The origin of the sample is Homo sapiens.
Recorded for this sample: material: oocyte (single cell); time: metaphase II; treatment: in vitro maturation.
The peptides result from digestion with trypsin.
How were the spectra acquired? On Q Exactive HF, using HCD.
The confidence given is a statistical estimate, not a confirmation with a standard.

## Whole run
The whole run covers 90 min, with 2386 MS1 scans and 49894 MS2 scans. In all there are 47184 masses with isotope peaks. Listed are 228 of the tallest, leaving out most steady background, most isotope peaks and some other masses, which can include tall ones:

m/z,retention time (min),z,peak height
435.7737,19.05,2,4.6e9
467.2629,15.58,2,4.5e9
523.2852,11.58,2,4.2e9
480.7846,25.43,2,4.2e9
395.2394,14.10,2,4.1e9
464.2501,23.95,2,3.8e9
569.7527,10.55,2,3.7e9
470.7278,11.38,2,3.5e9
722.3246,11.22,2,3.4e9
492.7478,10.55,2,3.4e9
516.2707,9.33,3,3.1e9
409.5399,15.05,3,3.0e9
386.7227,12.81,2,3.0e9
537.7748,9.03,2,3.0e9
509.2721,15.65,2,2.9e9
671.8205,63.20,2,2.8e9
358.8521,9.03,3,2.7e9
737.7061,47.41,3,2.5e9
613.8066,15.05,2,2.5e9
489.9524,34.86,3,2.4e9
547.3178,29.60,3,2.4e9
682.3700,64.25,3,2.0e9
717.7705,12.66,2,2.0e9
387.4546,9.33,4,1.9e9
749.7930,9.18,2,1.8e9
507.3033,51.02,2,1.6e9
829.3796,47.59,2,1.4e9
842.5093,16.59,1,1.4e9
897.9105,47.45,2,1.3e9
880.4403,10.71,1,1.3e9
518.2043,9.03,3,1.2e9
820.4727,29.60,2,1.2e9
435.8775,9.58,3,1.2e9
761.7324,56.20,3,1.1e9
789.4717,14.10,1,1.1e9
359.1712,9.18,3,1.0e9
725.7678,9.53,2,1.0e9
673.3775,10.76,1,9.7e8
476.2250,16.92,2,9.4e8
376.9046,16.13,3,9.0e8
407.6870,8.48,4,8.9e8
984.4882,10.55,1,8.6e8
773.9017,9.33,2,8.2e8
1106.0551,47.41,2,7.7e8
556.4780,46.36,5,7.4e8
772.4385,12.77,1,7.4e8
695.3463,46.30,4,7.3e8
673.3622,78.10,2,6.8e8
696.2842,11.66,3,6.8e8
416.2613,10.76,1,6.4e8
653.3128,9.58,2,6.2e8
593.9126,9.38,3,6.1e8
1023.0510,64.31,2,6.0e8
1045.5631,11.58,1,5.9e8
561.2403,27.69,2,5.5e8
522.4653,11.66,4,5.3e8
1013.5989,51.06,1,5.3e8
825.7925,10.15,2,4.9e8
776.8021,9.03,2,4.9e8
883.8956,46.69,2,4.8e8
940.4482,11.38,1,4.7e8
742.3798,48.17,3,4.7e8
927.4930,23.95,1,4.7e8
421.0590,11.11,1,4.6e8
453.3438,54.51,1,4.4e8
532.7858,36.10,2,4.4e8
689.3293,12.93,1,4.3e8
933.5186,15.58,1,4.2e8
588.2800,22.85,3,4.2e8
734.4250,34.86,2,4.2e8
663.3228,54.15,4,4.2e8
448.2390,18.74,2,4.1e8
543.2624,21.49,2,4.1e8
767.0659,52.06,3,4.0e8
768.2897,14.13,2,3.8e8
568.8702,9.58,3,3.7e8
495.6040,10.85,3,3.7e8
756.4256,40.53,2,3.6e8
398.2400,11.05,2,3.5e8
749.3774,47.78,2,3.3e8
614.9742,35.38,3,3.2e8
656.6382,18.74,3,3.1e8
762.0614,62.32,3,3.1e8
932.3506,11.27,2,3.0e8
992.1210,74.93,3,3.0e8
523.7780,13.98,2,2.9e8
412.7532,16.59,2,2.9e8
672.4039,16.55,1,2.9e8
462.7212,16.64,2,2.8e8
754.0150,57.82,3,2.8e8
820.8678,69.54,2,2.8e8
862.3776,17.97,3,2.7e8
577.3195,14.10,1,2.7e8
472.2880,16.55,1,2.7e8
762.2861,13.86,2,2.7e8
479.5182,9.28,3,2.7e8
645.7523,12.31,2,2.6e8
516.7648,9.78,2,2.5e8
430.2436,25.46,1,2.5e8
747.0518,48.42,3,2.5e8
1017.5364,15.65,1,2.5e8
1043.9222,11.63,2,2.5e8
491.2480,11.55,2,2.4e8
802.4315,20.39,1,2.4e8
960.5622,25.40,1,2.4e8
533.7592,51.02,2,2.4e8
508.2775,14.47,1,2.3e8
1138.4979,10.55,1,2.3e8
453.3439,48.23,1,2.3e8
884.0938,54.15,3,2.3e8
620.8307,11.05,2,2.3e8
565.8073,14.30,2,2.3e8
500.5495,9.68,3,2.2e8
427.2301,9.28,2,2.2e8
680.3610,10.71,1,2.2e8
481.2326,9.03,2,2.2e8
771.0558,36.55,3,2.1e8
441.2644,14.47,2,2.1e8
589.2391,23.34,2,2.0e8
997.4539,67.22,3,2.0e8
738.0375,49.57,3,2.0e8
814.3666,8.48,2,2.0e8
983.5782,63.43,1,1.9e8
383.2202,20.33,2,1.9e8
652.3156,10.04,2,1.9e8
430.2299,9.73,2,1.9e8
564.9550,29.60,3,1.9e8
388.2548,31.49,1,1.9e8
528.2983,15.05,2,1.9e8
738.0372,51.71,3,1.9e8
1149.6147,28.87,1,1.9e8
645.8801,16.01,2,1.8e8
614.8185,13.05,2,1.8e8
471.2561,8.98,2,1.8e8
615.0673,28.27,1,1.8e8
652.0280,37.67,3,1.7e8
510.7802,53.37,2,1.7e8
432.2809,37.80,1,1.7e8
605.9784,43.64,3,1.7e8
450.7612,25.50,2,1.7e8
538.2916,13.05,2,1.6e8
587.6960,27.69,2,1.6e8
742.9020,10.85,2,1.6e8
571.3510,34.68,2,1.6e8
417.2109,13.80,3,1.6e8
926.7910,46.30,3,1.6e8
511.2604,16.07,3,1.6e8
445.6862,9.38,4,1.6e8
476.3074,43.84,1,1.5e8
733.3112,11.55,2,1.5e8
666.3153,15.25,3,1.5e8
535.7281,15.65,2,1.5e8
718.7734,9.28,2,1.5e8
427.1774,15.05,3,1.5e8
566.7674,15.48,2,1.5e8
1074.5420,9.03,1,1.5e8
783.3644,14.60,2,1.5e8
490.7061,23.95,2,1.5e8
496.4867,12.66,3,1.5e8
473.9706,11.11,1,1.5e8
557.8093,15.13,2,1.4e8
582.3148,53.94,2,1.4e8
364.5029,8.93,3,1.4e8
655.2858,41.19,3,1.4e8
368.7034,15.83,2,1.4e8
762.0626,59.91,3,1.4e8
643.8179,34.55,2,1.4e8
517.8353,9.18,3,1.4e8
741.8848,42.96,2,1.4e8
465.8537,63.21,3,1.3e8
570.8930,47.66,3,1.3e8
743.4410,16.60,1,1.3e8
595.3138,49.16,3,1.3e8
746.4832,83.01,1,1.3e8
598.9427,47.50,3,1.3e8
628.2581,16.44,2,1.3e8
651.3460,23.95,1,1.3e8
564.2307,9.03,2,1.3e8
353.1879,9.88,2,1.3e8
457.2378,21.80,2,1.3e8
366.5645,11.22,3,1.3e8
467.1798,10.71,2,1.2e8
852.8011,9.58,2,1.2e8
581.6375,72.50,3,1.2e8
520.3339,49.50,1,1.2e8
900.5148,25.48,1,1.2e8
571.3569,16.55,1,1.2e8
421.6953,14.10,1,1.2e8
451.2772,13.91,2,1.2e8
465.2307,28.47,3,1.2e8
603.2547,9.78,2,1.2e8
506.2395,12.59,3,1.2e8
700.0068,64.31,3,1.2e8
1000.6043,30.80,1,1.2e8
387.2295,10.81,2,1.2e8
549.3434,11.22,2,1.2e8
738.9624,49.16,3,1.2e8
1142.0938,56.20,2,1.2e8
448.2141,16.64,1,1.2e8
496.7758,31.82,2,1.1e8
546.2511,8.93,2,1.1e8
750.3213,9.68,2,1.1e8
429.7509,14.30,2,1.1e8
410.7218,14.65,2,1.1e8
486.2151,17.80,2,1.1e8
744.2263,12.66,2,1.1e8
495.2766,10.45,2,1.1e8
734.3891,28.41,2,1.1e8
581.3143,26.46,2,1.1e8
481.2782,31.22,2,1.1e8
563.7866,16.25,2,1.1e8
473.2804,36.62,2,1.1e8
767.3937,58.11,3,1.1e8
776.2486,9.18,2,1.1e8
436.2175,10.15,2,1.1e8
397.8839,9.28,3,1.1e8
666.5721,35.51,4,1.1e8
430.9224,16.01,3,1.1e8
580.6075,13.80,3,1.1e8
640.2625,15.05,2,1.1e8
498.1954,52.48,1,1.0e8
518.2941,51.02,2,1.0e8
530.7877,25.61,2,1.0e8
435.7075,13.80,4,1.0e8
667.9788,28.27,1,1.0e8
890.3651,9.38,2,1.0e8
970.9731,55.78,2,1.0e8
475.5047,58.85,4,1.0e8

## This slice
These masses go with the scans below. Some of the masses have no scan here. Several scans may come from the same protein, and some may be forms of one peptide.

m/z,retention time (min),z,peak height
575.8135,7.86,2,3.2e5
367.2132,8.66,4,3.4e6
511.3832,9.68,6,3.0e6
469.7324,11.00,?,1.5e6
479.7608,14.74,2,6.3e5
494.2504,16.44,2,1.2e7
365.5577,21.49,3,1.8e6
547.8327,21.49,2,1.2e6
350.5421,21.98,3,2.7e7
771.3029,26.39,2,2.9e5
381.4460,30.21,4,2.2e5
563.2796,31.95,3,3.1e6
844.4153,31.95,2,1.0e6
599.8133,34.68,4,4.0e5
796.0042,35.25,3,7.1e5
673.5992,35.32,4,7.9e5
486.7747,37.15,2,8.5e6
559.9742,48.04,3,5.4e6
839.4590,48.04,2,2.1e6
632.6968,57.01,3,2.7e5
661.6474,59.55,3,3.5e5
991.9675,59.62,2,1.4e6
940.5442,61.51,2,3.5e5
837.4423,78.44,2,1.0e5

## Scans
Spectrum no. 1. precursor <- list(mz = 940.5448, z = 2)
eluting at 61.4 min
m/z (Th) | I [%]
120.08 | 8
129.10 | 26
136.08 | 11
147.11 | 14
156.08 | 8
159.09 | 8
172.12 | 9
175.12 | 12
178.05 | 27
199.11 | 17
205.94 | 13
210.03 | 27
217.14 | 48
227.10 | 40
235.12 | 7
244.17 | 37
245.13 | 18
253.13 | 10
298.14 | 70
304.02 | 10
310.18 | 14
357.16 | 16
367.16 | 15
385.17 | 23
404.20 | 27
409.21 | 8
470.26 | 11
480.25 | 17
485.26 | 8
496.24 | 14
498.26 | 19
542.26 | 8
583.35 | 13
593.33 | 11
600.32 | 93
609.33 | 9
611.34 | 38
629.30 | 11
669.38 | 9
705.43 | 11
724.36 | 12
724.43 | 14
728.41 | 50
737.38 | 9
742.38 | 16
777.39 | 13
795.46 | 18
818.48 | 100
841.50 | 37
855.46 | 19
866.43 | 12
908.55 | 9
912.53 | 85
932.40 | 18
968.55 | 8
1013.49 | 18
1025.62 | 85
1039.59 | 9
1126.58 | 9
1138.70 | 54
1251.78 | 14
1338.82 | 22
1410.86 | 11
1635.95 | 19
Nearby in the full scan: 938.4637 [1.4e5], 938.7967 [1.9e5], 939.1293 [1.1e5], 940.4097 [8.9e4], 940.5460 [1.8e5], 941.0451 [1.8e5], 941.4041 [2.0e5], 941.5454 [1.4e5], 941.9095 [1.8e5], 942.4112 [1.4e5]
Suggested sequence: MLPEASLLIAIKPVC(cam)PK
Assignment confidence: 99%
Protein: NACHT, LRR and PYD domains-containing protein 4 (NLRP4, Q96MN2)
Peaks accounted for:
| m/z | ion |
|---|---|
| 147.11 | y1 |
| 244.17 | y2 |
| 404.20 | y3 |
| 600.32 | y5 |
| 728.41 | y6 |
| 841.50 | y7 |
| 912.53 | y8 |
| 1025.62 | y9 |
| 1138.70 | y10 |
| 1251.78 | y11 |
| 1338.82 | y12 |
| 705.43 | y13^2 |
| 1635.95 | y15 |
| 818.48 | y15^2 |
| 245.13 | b2 |
| 542.26 | b5 |
| 629.30 | b6 |
| 742.38 | b7 |
| 855.46 | b8 |
| 968.55 | b9 |
| 1039.59 | b10 |
| 129.10 | y1-H2O |
| 485.26 | y4-H2O |
| 724.36 | b7-H2O |
| 217.14 | a2 |
| 199.11 | PE-CO internal |
| 227.10 | PE internal |
| 298.14 | PEA internal |
| 357.16 | PVC(cam) internal |
| 385.17 | PEAS internal |
| 498.26 | PEASL internal |
| 611.34 | PEASLL internal |

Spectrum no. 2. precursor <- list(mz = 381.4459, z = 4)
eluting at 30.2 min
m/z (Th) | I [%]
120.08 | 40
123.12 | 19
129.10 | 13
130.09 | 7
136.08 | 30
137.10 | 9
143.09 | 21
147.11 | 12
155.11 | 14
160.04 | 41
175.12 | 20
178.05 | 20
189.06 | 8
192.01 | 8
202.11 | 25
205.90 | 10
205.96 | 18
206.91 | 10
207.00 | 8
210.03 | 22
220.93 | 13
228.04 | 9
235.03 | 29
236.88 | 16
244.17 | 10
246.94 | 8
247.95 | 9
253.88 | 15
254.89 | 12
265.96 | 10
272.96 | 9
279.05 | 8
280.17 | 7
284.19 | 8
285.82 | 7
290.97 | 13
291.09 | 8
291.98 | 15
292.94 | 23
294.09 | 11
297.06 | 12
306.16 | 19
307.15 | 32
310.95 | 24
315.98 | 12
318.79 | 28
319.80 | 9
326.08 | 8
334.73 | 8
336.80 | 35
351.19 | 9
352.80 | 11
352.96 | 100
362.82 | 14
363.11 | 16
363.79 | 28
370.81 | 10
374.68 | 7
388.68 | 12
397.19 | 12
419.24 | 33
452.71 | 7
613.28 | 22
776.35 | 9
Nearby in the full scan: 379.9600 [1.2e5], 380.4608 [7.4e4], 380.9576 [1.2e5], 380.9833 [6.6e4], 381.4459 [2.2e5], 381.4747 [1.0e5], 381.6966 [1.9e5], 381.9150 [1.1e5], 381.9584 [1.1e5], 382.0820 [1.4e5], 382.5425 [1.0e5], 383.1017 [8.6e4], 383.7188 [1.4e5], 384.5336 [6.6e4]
Suggested sequence: RGHFDYQSLLMR
Assignment confidence: 99%
Protein: Ubiquitin-conjugating enzyme E2 Z (UBE2Z, Q9H832)
Peaks accounted for:
| m/z | ion |
|---|---|
| 175.12 | y1 |
| 306.16 | y2 |
| 419.24 | y3 |
| 351.19 | b3 |
| 613.28 | b5 |
| 307.15 | b5^2 |
| 776.35 | b6 |
| 388.68 | b6^2 |
| 452.71 | b7^2 |
| 120.08 | imm(F) |
| 136.08 | imm(Y) |

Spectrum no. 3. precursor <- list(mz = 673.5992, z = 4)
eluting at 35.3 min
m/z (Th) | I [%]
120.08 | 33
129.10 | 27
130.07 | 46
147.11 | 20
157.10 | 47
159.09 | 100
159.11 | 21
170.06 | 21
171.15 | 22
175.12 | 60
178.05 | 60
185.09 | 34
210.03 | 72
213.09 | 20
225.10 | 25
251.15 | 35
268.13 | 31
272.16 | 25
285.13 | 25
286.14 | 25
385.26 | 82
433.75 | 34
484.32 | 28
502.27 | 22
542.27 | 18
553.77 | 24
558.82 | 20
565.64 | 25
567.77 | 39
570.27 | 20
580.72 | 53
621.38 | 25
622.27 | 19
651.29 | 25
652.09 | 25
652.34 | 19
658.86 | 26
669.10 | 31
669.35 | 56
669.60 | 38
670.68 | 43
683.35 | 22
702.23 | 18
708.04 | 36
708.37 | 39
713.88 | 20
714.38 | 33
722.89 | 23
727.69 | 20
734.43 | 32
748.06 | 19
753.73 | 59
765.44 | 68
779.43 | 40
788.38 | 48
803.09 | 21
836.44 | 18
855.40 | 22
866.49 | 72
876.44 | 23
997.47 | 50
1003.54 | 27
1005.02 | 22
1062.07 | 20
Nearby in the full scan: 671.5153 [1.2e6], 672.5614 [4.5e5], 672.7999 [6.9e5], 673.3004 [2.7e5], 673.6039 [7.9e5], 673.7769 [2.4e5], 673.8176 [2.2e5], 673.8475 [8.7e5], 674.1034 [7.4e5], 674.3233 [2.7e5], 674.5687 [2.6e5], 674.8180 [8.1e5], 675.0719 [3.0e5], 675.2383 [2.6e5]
Suggested sequence: SPTFHLGDAAHLQAEIHTGSHVPLR
Assignment confidence: 99%
Protein: Zona pellucida sperm-binding protein 3 (ZP3, P21754)
Peaks accounted for:
| m/z | ion |
|---|---|
| 175.12 | y1 |
| 385.26 | y3 |
| 484.32 | y4 |
| 621.38 | y5 |
| 765.44 | y7 |
| 866.49 | y8 |
| 433.75 | y8^2 |
| 1003.54 | y9 |
| 502.27 | y9^2 |
| 558.82 | y10^2 |
| 658.86 | y12^2 |
| 722.89 | y13^2 |
| 779.43 | y14^2 |
| 565.64 | y15^3 |
| 1005.02 | y19^2 |
| 708.04 | y20^3 |
| 753.73 | y21^3 |
| 836.44 | y23^3 |
| 185.09 | b2 |
| 286.14 | b3 |
| 570.27 | b5 |
| 683.35 | b6 |
| 855.40 | b8 |
| 997.47 | b10 |
| 567.77 | b11^2 |
| 788.38 | b15^2 |
| 713.88 | y13-H2O^2 |
| 714.38 | y13-NH3^2 |
| 268.13 | b3-H2O |
| 157.10 | a2 |
| 542.27 | a5 |
| 669.10 | precursor-H2O^4 |
| 669.35 | precursor-NH3^4 |
| 225.10 | SH internal |
| 251.15 | HL internal |
| 285.13 | FH internal |
| 120.08 | imm(F) |
| 669.60 | precursor-NH3^4 13C |

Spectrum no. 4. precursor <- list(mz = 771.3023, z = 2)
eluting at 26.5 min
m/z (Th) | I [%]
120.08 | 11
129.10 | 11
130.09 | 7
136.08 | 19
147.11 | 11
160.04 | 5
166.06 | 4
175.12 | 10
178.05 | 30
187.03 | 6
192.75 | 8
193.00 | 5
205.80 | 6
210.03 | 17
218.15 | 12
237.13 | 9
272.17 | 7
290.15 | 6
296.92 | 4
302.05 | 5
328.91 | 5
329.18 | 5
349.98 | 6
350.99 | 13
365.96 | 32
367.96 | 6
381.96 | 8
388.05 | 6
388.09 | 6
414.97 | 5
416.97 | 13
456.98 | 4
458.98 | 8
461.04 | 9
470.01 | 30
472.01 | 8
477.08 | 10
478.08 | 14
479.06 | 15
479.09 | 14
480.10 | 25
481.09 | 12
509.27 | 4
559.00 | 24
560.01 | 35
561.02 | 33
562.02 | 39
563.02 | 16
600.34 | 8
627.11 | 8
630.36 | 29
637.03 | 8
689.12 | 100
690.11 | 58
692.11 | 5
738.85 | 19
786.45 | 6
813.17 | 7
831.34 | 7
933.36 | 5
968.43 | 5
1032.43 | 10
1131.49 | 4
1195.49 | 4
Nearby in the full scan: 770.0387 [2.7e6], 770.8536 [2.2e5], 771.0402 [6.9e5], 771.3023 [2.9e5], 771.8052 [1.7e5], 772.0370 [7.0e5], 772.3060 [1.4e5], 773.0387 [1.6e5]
Suggested sequence: LDDDDEGVPSSALR with an iron(III) ion in place of three protons (+52.911 Da) (unlocalised)
Assignment confidence: 40%
Protein: Cyclin-dependent kinase 5 (CDK5, Q00535), if the peptide is right
Peaks accounted for:
| m/z | ion |
|---|---|
| 175.12 | y1 |
| 630.36 | y6 |
| 786.45 | y8 |
| 627.11 | b5 |
| 813.17 | b7 |

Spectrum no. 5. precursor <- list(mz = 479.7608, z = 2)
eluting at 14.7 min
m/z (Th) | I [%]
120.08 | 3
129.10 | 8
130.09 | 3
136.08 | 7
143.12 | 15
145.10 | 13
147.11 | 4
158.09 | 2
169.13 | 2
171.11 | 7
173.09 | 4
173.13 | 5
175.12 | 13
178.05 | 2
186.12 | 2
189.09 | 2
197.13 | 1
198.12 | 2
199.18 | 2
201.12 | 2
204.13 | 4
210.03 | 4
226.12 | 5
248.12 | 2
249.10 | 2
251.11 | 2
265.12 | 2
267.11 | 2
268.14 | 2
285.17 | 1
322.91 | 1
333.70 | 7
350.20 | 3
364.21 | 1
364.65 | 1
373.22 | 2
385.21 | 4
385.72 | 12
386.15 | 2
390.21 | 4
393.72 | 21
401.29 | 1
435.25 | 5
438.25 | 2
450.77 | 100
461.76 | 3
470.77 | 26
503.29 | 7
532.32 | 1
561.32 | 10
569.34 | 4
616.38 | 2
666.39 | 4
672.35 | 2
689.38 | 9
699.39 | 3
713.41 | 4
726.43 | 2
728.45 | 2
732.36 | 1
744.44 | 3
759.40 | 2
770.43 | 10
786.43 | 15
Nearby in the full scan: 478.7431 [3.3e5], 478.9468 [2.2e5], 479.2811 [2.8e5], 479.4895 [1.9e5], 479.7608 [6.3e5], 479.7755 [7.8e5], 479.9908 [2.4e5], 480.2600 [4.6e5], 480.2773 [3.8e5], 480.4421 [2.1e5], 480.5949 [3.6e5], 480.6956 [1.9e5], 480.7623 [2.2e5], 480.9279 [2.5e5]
Suggested sequence: TAPQC(cam)LLR
Assignment confidence: 99%
Protein: Ubiquitin-conjugating enzyme E2 Z (UBE2Z, Q9H832)
Peaks accounted for:
| m/z | ion |
|---|---|
| 175.12 | y1 |
| 401.29 | y3 |
| 561.32 | y4 |
| 689.38 | y5 |
| 786.43 | y6 |
| 393.72 | y6^2 |
| 173.09 | b2 |
| 158.09 | y1-NH3 |
| 672.35 | y5-NH3 |
| 385.21 | y6-NH3^2 |
| 145.10 | a2 |
| 386.15 | PQC(cam) internal |

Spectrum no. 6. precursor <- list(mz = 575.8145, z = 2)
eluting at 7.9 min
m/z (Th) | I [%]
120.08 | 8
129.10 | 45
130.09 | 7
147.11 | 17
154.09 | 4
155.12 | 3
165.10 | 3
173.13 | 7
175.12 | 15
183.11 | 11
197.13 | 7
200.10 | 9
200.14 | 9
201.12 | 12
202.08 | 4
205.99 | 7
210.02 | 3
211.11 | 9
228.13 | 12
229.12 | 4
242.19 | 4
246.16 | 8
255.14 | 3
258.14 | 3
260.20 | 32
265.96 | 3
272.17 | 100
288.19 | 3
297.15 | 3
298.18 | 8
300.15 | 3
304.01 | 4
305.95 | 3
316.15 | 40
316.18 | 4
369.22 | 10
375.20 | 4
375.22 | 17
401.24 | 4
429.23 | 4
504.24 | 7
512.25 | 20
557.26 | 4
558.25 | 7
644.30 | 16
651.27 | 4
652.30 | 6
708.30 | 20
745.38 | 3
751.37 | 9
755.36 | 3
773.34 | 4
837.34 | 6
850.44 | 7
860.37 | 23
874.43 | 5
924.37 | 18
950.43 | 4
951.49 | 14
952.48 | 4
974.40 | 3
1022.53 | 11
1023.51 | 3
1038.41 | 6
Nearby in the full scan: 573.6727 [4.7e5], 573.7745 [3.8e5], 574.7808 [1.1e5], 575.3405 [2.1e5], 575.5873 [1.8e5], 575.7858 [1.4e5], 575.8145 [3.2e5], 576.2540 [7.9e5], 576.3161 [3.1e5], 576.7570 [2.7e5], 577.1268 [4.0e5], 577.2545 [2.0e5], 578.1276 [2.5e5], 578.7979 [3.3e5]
Suggested sequence: KATVVYQGER
Assignment confidence: 90%
Protein: Beta-2-glycoprotein 1 (APOH, P02749)
Peaks accounted for:
| m/z | ion |
|---|---|
| 175.12 | y1 |
| 652.30 | y5 |
| 751.37 | y6 |
| 850.44 | y7 |
| 951.49 | y8 |
| 1022.53 | y9 |
| 200.14 | b2 |
| 183.11 | b2-NH3 |
Probable co-eluting peptide: LNSEGM(ox)EEAR [z=2] - b2 228.13, y2 246.16, y3 375.20, y4 504.24, y5 651.27, y6 708.30, y7 837.34, y8 924.37

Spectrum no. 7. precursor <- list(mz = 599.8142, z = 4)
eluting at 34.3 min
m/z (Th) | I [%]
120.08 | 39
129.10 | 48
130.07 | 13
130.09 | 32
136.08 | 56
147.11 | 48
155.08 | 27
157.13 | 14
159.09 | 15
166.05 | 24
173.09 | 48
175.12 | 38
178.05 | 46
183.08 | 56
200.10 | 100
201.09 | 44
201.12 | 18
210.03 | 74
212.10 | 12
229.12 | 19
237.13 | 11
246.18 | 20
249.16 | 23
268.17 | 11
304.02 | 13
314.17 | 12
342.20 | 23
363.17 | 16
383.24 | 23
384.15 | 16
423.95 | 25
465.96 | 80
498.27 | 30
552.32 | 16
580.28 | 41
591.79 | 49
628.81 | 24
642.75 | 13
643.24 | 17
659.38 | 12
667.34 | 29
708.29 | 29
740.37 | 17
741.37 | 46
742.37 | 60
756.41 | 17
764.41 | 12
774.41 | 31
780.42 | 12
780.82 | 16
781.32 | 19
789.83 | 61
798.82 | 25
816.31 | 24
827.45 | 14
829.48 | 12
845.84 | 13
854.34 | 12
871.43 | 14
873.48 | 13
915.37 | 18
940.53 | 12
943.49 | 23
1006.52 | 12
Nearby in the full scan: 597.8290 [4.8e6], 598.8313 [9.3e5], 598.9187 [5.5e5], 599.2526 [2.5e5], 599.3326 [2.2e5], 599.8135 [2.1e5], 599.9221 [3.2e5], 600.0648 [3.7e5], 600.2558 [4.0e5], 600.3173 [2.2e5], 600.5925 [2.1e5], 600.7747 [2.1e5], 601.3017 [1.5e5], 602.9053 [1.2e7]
Suggested sequence: AELANAGRPLFPGNDVDDQLKR
Assignment confidence: 90%
Protein: Cyclin-dependent kinase 5 (CDK5, Q00535)
Peaks accounted for:
| m/z | ion |
|---|---|
| 175.12 | y1 |
| 659.38 | y5 |
| 774.41 | y6 |
| 873.48 | y7 |
| 580.28 | y10^2 |
| 628.81 | y11^2 |
| 1006.52 | y18^2 |
| 201.09 | b2 |
| 314.17 | b3 |
| 741.37 | b21^3 |
| 183.08 | b2-H2O |
| 173.09 | a2 |
| 384.15 | PGND internal |
| 120.08 | imm(F) |

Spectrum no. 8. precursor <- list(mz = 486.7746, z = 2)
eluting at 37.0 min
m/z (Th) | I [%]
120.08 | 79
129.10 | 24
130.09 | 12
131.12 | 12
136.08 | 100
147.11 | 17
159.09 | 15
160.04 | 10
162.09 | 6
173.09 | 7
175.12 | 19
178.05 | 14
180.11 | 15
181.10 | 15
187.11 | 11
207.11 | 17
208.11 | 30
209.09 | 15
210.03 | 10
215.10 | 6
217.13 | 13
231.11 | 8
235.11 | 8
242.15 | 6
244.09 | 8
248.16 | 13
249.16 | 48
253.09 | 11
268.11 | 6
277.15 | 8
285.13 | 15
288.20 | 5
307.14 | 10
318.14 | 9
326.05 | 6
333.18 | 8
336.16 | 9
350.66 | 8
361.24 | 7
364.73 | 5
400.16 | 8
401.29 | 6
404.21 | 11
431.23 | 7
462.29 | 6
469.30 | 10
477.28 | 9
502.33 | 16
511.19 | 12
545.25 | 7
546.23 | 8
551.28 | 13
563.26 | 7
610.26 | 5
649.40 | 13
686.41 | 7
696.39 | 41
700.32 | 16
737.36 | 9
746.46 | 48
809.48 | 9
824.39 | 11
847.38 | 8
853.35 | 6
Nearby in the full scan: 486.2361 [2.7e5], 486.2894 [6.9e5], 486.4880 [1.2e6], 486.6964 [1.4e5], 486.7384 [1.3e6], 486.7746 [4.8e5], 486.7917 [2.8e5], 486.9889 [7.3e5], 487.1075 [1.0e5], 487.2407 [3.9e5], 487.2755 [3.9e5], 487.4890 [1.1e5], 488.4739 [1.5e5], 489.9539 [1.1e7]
Suggested sequence: YLSFTLTK
Assignment confidence: 99%
Protein: NACHT, LRR and PYD domains-containing protein 4 (NLRP4, Q96MN2)
Peaks accounted for:
| m/z | ion |
|---|---|
| 147.11 | y1 |
| 248.16 | y2 |
| 361.24 | y3 |
| 462.29 | y4 |
| 696.39 | y6 |
| 809.48 | y7 |
| 277.15 | b2 |
| 129.10 | y1-H2O |
| 130.09 | y1-NH3 |
| 249.16 | a2 |
| 318.14 | SFT-H2O internal |
| 336.16 | SFT internal |
| 120.08 | imm(F) |
| 136.08 | imm(Y) |
Probable co-eluting peptide: FSWFAGEK [z=2] - b2 235.11, y3 333.18, y4 404.21, y5 551.28, y6 737.36, y7 824.39

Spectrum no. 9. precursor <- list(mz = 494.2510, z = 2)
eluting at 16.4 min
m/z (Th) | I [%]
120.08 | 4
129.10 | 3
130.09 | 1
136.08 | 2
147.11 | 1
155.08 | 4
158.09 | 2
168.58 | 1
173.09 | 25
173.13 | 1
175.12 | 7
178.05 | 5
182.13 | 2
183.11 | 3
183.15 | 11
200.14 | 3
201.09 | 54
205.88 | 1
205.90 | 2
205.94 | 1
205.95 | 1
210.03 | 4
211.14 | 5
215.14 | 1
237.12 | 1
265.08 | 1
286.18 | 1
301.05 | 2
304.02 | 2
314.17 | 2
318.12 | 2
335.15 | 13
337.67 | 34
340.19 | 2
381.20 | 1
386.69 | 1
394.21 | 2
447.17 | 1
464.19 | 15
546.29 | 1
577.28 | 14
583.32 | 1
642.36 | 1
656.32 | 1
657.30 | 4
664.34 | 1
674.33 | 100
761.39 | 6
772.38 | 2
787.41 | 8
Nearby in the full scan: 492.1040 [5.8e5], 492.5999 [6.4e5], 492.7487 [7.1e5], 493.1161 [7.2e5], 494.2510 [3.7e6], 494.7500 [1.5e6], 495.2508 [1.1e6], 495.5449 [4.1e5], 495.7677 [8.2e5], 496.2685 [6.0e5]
Suggested sequence: AEIPIEC(cam)R
Assignment confidence: 99%
Protein: Zona pellucida sperm-binding protein 3 (ZP3, P21754)
Peaks accounted for:
| m/z | ion |
|---|---|
| 175.12 | y1 |
| 335.15 | y2 |
| 464.19 | y3 |
| 577.28 | y4 |
| 674.33 | y5 |
| 337.67 | y5^2 |
| 787.41 | y6 |
| 394.21 | y6^2 |
| 201.09 | b2 |
| 314.17 | b3 |
| 158.09 | y1-NH3 |
| 318.12 | y2-NH3 |
| 447.17 | y3-NH3 |
| 656.32 | y5-H2O |
| 657.30 | y5-NH3 |
| 173.09 | a2 |
| 286.18 | a3 |
| 183.15 | IP-CO internal |
| 211.14 | IP internal |
| 340.19 | EIP internal |

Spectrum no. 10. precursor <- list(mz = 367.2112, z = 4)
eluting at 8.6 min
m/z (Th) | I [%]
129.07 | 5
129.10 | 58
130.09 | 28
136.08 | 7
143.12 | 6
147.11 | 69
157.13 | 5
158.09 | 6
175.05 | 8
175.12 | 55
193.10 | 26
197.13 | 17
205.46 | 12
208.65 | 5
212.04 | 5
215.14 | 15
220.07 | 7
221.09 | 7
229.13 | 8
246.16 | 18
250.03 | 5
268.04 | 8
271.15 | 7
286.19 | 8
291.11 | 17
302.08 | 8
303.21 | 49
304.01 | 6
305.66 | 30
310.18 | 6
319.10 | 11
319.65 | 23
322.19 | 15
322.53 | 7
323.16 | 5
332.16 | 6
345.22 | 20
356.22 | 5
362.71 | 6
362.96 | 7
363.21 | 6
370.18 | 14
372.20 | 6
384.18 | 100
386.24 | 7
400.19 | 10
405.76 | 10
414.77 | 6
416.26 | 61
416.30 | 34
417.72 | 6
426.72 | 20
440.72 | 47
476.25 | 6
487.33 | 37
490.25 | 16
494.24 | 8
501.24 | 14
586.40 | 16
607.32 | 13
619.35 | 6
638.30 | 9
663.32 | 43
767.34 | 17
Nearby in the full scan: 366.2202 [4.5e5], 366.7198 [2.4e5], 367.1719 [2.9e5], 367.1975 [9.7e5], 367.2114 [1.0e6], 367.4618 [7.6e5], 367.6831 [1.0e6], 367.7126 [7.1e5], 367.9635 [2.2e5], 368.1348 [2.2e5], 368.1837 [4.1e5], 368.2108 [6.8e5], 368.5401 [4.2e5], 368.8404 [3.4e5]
Suggested sequence: NRETHEIVALKR
Assignment confidence: 99%
Protein: Cyclin-dependent kinase 5 (CDK5, Q00535)
Peaks accounted for:
| m/z | ion |
|---|---|
| 175.12 | y1 |
| 303.21 | y2 |
| 416.30 | y3 |
| 208.65 | y3^2 |
| 487.33 | y4 |
| 586.40 | y5 |
| 414.77 | y7^2 |
| 322.53 | y8^3 |
| 356.22 | y9^3 |
| 271.15 | b2 |
| 400.19 | b3 |
| 501.24 | b4 |
| 638.30 | b5 |
| 319.65 | b5^2 |
| 767.34 | b6 |
| 384.18 | b6^2 |
| 440.72 | b7^2 |
| 490.25 | b8^2 |
| 158.09 | y1-NH3 |
| 286.19 | y2-NH3 |
| 405.76 | y7-H2O^2 |
| 372.20 | a3 |
| 362.71 | precursor-H2O^4 |
| 362.96 | precursor-NH3^4 |
| 363.21 | precursor-NH3^4 13C |

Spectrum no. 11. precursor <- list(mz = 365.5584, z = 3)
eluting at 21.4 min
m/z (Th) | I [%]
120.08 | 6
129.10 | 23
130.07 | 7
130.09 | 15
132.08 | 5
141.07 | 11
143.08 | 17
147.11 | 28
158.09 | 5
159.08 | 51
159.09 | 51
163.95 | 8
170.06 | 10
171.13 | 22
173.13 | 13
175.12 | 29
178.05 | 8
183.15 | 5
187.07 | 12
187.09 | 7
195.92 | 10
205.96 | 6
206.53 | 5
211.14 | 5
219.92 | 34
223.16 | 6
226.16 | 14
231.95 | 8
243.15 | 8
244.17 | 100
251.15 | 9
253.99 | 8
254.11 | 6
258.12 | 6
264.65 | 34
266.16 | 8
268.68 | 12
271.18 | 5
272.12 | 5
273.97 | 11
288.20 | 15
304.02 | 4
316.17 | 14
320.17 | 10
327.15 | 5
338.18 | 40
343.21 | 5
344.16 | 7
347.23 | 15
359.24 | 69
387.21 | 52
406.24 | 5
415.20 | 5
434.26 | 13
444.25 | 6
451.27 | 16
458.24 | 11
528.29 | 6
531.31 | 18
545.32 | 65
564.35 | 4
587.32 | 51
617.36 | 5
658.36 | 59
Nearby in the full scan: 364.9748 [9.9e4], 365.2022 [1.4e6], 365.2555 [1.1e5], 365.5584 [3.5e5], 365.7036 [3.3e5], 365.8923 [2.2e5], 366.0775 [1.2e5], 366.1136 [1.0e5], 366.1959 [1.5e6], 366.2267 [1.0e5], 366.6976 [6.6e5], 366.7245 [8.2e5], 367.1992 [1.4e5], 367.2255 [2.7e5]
Suggested sequence: SIHILPSSIK
Assignment confidence: 99%
Protein: Leucine-rich repeat protein SHOC-2 (SHOC2, Q9UQ13)
Peaks accounted for:
| m/z | ion |
|---|---|
| 147.11 | y1 |
| 347.23 | y3 |
| 434.26 | y4 |
| 531.31 | y5 |
| 266.16 | y5^2 |
| 338.18 | b3 |
| 451.27 | b4 |
| 564.35 | b5 |
| 129.10 | y1-H2O |
| 130.09 | y1-NH3 |
| 320.17 | b3-H2O |
| 173.13 | a2 |

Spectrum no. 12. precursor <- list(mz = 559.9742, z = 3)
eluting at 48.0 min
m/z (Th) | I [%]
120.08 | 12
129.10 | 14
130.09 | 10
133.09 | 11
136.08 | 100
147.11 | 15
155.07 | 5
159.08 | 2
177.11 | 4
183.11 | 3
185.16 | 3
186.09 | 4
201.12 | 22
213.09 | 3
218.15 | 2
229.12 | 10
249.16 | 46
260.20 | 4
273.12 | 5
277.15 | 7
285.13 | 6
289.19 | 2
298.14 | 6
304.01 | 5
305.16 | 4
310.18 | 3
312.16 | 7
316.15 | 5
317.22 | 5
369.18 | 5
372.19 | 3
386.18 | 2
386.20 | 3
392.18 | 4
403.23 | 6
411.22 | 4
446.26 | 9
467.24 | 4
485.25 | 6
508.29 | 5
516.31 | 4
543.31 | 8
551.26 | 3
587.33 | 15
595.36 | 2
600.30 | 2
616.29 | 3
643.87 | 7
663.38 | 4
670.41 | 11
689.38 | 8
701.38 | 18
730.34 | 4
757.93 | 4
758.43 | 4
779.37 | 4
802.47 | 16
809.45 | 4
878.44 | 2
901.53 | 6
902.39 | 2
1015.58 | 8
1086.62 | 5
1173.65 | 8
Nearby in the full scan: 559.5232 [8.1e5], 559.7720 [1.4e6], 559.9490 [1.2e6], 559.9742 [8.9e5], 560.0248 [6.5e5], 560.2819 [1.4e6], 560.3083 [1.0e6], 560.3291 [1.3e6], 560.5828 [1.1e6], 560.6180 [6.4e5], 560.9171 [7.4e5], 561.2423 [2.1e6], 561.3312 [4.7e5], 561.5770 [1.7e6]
Suggested sequence: YLDLSANVLKDEGLK
Assignment confidence: 99%
Protein: NACHT, LRR and PYD domains-containing protein 4 (NLRP4, Q96MN2)
Peaks accounted for:
| m/z | ion |
|---|---|
| 147.11 | y1 |
| 260.20 | y2 |
| 317.22 | y3 |
| 446.26 | y4 |
| 689.38 | y6 |
| 802.47 | y7 |
| 901.53 | y8 |
| 1015.58 | y9 |
| 508.29 | y9^2 |
| 1086.62 | y10 |
| 1173.65 | y11 |
| 587.33 | y11^2 |
| 643.87 | y12^2 |
| 701.38 | y13^2 |
| 757.93 | y14^2 |
| 277.15 | b2 |
| 392.18 | b3 |
| 129.10 | y1-H2O |
| 130.09 | y1-NH3 |
| 249.16 | a2 |
| 159.08 | SA internal |
| 183.11 | LS-H2O internal |
| 186.09 | AN internal |
| 201.12 | LS internal |
| 229.12 | LD internal |
| 273.12 | SAN internal |
| 298.14 | DLS-H2O internal |
| 316.15 | DLS internal |
| 372.19 | SANV internal |
| 386.20 | LSAN internal |
| 136.08 | imm(Y) |
| 758.43 | y14^2 13C |

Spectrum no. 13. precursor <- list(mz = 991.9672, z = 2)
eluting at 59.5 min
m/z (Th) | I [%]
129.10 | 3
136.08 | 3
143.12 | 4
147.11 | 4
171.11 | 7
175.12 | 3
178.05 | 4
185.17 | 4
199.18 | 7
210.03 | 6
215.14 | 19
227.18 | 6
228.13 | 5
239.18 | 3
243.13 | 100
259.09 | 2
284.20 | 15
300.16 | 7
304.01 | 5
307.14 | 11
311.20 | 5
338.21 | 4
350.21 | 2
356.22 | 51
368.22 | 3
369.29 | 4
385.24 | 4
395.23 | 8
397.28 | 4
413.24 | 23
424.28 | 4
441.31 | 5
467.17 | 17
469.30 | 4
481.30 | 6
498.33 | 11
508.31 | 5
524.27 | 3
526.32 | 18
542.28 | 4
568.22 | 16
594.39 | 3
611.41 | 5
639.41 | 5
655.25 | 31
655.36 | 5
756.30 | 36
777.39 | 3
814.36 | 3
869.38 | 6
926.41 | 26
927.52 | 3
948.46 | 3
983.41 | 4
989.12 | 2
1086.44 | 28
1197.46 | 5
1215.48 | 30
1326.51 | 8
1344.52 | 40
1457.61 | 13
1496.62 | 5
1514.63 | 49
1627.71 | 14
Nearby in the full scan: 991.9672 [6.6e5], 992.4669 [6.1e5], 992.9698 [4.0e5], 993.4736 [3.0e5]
Suggested sequence: LEILGLEEC(cam)GLTSTC(cam)C(cam)K
Assignment confidence: 99%
Protein: NACHT, LRR and PYD domains-containing protein 4 (NLRP4, Q96MN2)
Peaks accounted for:
| m/z | ion |
|---|---|
| 147.11 | y1 |
| 307.14 | y2 |
| 467.17 | y3 |
| 568.22 | y4 |
| 655.25 | y5 |
| 756.30 | y6 |
| 869.38 | y7 |
| 926.41 | y8 |
| 1086.44 | y9 |
| 1215.48 | y10 |
| 1344.52 | y11 |
| 1457.61 | y12 |
| 1514.63 | y13 |
| 1627.71 | y14 |
| 814.36 | y14^2 |
| 243.13 | b2 |
| 356.22 | b3 |
| 469.30 | b4 |
| 526.32 | b5 |
| 639.41 | b6 |
| 129.10 | y1-H2O |
| 1197.46 | y10-H2O |
| 1326.51 | y11-H2O |
| 1496.62 | y13-H2O |
| 338.21 | b3-H2O |
| 508.31 | b5-H2O |
| 215.14 | a2 |
| 441.31 | a4 |
| 498.33 | a5 |
| 611.41 | a6 |
| 143.12 | LG-CO internal |
| 171.11 | LG internal |
| 199.18 | IL-CO internal |
| 227.18 | IL internal |
| 259.09 | EE internal |
| 284.20 | ILG internal |
| 300.16 | GLE internal |
| 397.28 | ILGL internal |
| 413.24 | EILG internal |

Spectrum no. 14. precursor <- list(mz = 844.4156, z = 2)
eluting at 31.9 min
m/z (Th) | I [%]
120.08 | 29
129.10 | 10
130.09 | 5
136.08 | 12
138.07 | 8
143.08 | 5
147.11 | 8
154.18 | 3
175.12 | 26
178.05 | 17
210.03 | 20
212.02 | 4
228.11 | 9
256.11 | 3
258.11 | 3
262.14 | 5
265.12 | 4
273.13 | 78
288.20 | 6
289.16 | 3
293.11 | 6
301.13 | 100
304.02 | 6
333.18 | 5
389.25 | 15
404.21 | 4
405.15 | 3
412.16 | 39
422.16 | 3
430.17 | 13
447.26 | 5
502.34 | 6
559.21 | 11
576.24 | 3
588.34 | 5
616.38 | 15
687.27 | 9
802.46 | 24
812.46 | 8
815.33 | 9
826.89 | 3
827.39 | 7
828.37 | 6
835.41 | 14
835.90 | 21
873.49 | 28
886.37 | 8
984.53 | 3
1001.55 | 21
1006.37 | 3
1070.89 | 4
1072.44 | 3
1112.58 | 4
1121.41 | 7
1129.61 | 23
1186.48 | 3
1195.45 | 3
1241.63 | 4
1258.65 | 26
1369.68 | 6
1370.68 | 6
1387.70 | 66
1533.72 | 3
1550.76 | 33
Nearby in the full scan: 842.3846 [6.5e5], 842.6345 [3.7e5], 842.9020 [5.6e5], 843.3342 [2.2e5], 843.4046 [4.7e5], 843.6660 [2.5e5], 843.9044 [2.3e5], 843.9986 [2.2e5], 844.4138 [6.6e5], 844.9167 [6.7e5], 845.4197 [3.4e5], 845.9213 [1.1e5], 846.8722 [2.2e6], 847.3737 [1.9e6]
Suggested sequence: HYEEQQAWNITLR
Assignment confidence: 99%
Protein: NACHT, LRR and PYD domains-containing protein 4 (NLRP4, Q96MN2)
Peaks accounted for:
| m/z | ion |
|---|---|
| 175.12 | y1 |
| 288.20 | y2 |
| 389.25 | y3 |
| 502.34 | y4 |
| 616.38 | y5 |
| 802.46 | y6 |
| 873.49 | y7 |
| 1001.55 | y8 |
| 1129.61 | y9 |
| 1258.65 | y10 |
| 1387.70 | y11 |
| 1550.76 | y12 |
| 301.13 | b2 |
| 430.17 | b3 |
| 559.21 | b4 |
| 687.27 | b5 |
| 815.33 | b6 |
| 886.37 | b7 |
| 1072.44 | b8 |
| 1186.48 | b9 |
| 984.53 | y8-NH3 |
| 1112.58 | y9-NH3 |
| 1241.63 | y10-NH3 |
| 1369.68 | y11-H2O |
| 1370.68 | y11-NH3 |
| 1533.72 | y12-NH3 |
| 412.16 | b3-H2O |
| 273.13 | a2 |
| 835.41 | precursor-H2O^2 |
| 835.90 | precursor-NH3^2 |
| 258.11 | EQ internal |
| 265.12 | YE-CO internal |
| 293.11 | YE internal |
| 422.16 | YEE internal |
| 136.08 | imm(Y) |

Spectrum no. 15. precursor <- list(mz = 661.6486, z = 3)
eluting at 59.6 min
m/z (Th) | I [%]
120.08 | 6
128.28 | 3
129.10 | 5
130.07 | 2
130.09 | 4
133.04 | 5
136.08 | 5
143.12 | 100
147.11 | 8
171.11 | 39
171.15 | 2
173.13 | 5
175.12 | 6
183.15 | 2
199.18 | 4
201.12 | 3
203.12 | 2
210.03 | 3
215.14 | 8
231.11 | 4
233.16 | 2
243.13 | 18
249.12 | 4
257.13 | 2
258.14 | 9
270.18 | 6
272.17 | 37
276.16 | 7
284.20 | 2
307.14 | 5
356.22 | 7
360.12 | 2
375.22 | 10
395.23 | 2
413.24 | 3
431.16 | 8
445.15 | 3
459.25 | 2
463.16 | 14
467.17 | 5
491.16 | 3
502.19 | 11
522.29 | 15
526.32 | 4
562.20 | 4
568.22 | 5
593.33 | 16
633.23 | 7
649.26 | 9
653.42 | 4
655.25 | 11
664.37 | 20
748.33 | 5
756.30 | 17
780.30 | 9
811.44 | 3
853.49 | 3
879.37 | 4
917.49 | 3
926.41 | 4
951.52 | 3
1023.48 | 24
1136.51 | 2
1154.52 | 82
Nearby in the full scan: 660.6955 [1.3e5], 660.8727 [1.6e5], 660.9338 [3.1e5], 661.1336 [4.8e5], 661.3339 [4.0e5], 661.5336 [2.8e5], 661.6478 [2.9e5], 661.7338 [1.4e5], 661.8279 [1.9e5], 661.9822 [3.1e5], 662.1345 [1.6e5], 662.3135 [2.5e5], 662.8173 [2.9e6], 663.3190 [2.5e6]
Same neutral mass as scan 13, in a different charge state and at about the same time. The peaks in common include scan 13's b5, y1, y2, y3, y4, y5, y6 and y8.
Suggested sequence: LEILGLEEC(cam)GLTSTC(cam)C(cam)K
Assignment confidence: 98%
Protein: NACHT, LRR and PYD domains-containing protein 4 (NLRP4, Q96MN2)
Peaks accounted for:
| m/z | ion |
|---|---|
| 147.11 | y1 |
| 307.14 | y2 |
| 467.17 | y3 |
| 568.22 | y4 |
| 655.25 | y5 |
| 756.30 | y6 |
| 926.41 | y8 |
| 243.13 | b2 |
| 356.22 | b3 |
| 526.32 | b5 |
| 129.10 | y1-H2O |
| 130.09 | y1-NH3 |
| 215.14 | a2 |
| 133.04 | imm(C(cam)) |

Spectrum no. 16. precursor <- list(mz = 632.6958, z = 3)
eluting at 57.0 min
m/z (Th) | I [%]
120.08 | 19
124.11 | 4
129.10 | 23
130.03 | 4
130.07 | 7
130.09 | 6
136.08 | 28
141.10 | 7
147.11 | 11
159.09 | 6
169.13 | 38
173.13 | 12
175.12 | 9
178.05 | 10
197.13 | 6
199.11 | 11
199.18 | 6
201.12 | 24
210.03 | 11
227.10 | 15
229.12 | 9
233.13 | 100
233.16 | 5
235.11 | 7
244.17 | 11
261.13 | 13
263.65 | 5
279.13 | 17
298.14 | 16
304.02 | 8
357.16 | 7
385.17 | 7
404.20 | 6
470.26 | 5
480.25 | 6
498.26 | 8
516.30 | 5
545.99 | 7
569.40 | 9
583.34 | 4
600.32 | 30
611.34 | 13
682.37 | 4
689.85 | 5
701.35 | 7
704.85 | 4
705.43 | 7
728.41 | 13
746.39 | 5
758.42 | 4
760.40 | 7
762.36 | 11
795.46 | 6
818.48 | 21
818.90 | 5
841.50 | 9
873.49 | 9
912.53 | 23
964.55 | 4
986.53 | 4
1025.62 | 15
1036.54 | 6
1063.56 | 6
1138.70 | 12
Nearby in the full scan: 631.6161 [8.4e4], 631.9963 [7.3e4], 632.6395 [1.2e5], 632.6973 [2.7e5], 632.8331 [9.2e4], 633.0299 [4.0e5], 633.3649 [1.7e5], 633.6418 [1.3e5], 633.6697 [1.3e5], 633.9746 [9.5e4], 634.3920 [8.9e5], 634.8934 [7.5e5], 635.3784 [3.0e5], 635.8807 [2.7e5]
Against scan 1, this peptide measures about 15.99 Da heavier. The peaks in common include that scan's y5, y6, y7, y8, y9, y10, y13^2 and y15^2. Shifted by that mass: that scan's b2 to 261.13.
Suggested sequence: M(ox)LPEASLLIAIKPVC(cam)PK
Assignment confidence: 99%
Protein: NACHT, LRR and PYD domains-containing protein 4 (NLRP4, Q96MN2)
Peaks accounted for:
| m/z | ion |
|---|---|
| 147.11 | y1 |
| 244.17 | y2 |
| 404.20 | y3 |
| 600.32 | y5 |
| 728.41 | y6 |
| 841.50 | y7 |
| 912.53 | y8 |
| 1025.62 | y9 |
| 1138.70 | y10 |
| 705.43 | y13^2 |
| 818.48 | y15^2 |
| 545.99 | y15^3 |
| 261.13 | b2 |
| 129.10 | y1-H2O |
| 130.09 | y1-NH3 |
| 197.13 | b2-CH4SO |
| 233.13 | a2 |
| 298.14 | PEA internal |
| 357.16 | PVC(cam) internal |
| 385.17 | PEAS internal |
| 498.26 | PEASL internal |
| 611.34 | PEASLL internal |

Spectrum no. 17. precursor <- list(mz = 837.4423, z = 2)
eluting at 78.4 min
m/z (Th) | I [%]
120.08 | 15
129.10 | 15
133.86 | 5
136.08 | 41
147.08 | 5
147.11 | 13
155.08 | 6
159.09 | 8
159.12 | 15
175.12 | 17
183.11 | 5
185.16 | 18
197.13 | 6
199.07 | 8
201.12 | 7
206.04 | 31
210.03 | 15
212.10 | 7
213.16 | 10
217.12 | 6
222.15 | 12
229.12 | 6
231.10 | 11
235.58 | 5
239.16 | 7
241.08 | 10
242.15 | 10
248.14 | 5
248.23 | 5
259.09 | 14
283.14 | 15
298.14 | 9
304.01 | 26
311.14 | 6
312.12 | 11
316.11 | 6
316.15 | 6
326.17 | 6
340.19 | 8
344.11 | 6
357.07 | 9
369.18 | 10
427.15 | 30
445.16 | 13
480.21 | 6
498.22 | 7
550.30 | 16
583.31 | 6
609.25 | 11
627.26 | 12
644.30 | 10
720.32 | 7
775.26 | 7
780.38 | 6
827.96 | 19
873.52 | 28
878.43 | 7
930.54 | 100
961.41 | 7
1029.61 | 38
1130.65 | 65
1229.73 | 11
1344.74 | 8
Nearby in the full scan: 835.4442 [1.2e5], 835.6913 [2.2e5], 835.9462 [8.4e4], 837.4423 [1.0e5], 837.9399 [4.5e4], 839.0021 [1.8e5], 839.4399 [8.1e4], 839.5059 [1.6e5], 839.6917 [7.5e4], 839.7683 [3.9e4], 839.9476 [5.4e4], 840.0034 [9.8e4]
Suggested sequence: EEADVTVGPLIFLDR
Assignment confidence: 99%
Protein: Zona pellucida sperm-binding protein 3 (ZP3, P21754)
Peaks accounted for:
| m/z | ion |
|---|---|
| 175.12 | y1 |
| 550.30 | y4 |
| 873.52 | y7 |
| 930.54 | y8 |
| 1029.61 | y9 |
| 1130.65 | y10 |
| 1229.73 | y11 |
| 1344.74 | y12 |
| 259.09 | b2 |
| 445.16 | b4 |
| 241.08 | b2-H2O |
| 312.12 | b3-H2O |
| 427.15 | b4-H2O |
| 627.26 | b6-H2O |
| 231.10 | a2 |
| 155.08 | GP internal |
| 183.11 | VT-H2O internal |
| 201.12 | VT internal |
| 229.12 | LD internal |
| 298.14 | DVT-H2O internal |
| 316.11 | EAD internal |
| 316.15 | DVT internal |
| 120.08 | imm(F) |

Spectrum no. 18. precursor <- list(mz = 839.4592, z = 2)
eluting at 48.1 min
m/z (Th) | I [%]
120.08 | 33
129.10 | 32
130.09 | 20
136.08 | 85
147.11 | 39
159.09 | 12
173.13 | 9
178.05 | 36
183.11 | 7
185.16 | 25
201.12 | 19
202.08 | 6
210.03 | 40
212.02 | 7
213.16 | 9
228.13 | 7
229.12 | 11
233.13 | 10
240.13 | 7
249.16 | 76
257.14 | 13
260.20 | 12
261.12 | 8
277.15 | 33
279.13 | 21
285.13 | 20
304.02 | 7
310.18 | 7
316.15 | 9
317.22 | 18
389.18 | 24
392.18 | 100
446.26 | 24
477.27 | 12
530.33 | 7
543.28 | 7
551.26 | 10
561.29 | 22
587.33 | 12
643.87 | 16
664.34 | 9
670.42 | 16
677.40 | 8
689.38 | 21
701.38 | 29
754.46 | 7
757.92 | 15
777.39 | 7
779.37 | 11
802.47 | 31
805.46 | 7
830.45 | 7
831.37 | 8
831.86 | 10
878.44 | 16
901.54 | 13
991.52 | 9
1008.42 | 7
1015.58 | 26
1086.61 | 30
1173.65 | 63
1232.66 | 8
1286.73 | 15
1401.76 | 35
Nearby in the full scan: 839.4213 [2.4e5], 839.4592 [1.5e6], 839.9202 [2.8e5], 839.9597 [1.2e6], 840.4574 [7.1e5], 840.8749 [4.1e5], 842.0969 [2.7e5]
The same neutral mass as scan 12, in a different charge state and at about the same time. The peaks in common include scan 12's y8, y9, y10, y11, y11^2, y12^2, y13^2 and y14^2.
Suggested sequence: YLDLSANVLKDEGLK
Assignment confidence: 99%
Protein: NACHT, LRR and PYD domains-containing protein 4 (NLRP4, Q96MN2)
Peaks accounted for:
| m/z | ion |
|---|---|
| 147.11 | y1 |
| 260.20 | y2 |
| 317.22 | y3 |
| 446.26 | y4 |
| 561.29 | y5 |
| 689.38 | y6 |
| 802.47 | y7 |
| 901.54 | y8 |
| 1015.58 | y9 |
| 1086.61 | y10 |
| 1173.65 | y11 |
| 587.33 | y11^2 |
| 1286.73 | y12 |
| 643.87 | y12^2 |
| 1401.76 | y13 |
| 701.38 | y13^2 |
| 757.92 | y14^2 |
| 277.15 | b2 |
| 392.18 | b3 |
| 1232.66 | b11 |
| 129.10 | y1-H2O |
| 130.09 | y1-NH3 |
| 543.28 | y5-H2O |
| 249.16 | a2 |
| 830.45 | precursor-H2O^2 |
| 173.13 | LS-CO internal |
| 183.11 | LS-H2O internal |
| 185.16 | VL-CO internal |
| 201.12 | LS internal |
| 213.16 | VL internal |
| 229.12 | LD internal |
| 316.15 | DLS internal |
| 136.08 | imm(Y) |

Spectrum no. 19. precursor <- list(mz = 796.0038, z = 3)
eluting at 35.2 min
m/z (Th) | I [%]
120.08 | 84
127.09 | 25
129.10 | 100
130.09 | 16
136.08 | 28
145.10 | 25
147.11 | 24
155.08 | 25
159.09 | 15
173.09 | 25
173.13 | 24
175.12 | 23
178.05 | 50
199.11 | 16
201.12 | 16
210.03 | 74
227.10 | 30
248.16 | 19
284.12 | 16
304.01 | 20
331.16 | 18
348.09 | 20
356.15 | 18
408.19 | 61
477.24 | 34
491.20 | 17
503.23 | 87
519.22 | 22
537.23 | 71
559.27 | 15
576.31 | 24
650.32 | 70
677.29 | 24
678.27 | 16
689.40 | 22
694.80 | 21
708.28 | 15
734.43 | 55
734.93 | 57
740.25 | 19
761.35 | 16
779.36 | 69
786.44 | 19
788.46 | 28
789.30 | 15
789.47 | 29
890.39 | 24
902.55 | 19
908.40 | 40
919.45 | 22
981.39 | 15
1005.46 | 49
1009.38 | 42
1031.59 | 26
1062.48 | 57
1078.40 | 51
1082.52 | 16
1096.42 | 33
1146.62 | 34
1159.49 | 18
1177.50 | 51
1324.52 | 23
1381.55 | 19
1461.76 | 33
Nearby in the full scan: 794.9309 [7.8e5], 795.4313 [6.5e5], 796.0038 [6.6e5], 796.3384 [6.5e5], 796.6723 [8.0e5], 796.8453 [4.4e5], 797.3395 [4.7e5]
Suggested sequence: ATFGC(cam)HDGYSLDGPEEIEC(cam)TK
Assignment confidence: 99%
Protein: Beta-2-glycoprotein 1 (APOH, P02749)
Peaks accounted for:
| m/z | ion |
|---|---|
| 147.11 | y1 |
| 248.16 | y2 |
| 408.19 | y3 |
| 537.23 | y4 |
| 650.32 | y5 |
| 779.36 | y6 |
| 908.40 | y7 |
| 1005.46 | y8 |
| 503.23 | y8^2 |
| 1062.48 | y9 |
| 1177.50 | y10 |
| 173.09 | b2 |
| 789.30 | b7 |
| 1009.38 | b9 |
| 1096.42 | b10 |
| 1324.52 | b12 |
| 1381.55 | b13 |
| 129.10 | y1-H2O |
| 130.09 | y1-NH3 |
| 519.22 | y4-H2O |
| 761.35 | y6-H2O |
| 890.39 | y7-H2O |
| 1159.49 | y10-H2O |
| 155.08 | b2-H2O |
| 1078.40 | b10-H2O |
| 145.10 | a2 |
| 981.39 | a9 |
| 173.13 | SL-CO internal |
| 199.11 | PE-CO internal |
| 201.12 | SL internal |
| 227.10 | PE internal |
| 284.12 | GPE internal |
| 356.15 | PEE internal |
| 120.08 | imm(F) |
| 136.08 | imm(Y) |

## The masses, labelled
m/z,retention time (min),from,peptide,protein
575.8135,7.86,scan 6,KATVVYQGER,APOH
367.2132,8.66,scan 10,NRETHEIVALKR,CDK5
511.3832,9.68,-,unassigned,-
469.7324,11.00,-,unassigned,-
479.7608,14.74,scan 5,TAPQC(cam)LLR,UBE2Z
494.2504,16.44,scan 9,AEIPIEC(cam)R,ZP3
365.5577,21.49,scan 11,SIHILPSSIK,SHOC2
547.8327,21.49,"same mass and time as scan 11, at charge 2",SIHILPSSIK,SHOC2
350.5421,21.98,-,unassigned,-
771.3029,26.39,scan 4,"LDDDDEGVPSSALR and an iron(III) ion in place of three protons (+52.911 Da), position not fixed by the fragments (only a guess)","CDK5, if the peptide is right"
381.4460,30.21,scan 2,RGHFDYQSLLMR,UBE2Z
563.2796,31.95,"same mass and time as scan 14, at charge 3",HYEEQQAWNITLR,NLRP4
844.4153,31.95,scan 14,HYEEQQAWNITLR,NLRP4
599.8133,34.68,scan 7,AELANAGRPLFPGNDVDDQLKR,CDK5
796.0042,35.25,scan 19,ATFGC(cam)HDGYSLDGPEEIEC(cam)TK,APOH
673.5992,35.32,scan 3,SPTFHLGDAAHLQAEIHTGSHVPLR,ZP3
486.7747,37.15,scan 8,YLSFTLTK,NLRP4
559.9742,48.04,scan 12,YLDLSANVLKDEGLK,NLRP4
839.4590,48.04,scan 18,YLDLSANVLKDEGLK,NLRP4
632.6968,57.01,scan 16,M(ox)LPEASLLIAIKPVC(cam)PK,NLRP4
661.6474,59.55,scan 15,LEILGLEEC(cam)GLTSTC(cam)C(cam)K,NLRP4
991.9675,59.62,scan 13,LEILGLEEC(cam)GLTSTC(cam)C(cam)K,NLRP4
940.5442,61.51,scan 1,MLPEASLLIAIKPVC(cam)PK,NLRP4
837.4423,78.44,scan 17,EEADVTVGPLIFLDR,ZP3

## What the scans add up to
- Scans 1, 8, 12, 13, 14, 15, 16 and 18: 5 peptides of NACHT, LRR and PYD domains-containing protein 4 (NLRP4, Q96MN2). These scans cover residues 62-74, 269-285, 698-705, 811-825 and 895-911 of its 994 residues.
- Scans 2 and 5: 2 peptides of Ubiquitin-conjugating enzyme E2 Z (UBE2Z, Q9H832). These scans cover residues 96-103 and 305-316 of its 354 residues.
- Scans 3, 9 and 17: 3 peptides of Zona pellucida sperm-binding protein 3 (ZP3, P21754). These scans cover residues 134-141, 187-211 and 356-370 of its 424 residues.
- Scans 6 and 19: 2 peptides of Beta-2-glycoprotein 1 (APOH, P02749). These scans cover residues 230-250 and 270-279 of its 345 residues.
- Scans 7 and 10: 2 peptides of Cyclin-dependent kinase 5 (CDK5, Q00535). These scans cover residues 23-34 and 193-214 of its 292 residues. Scan 4 may belong here too.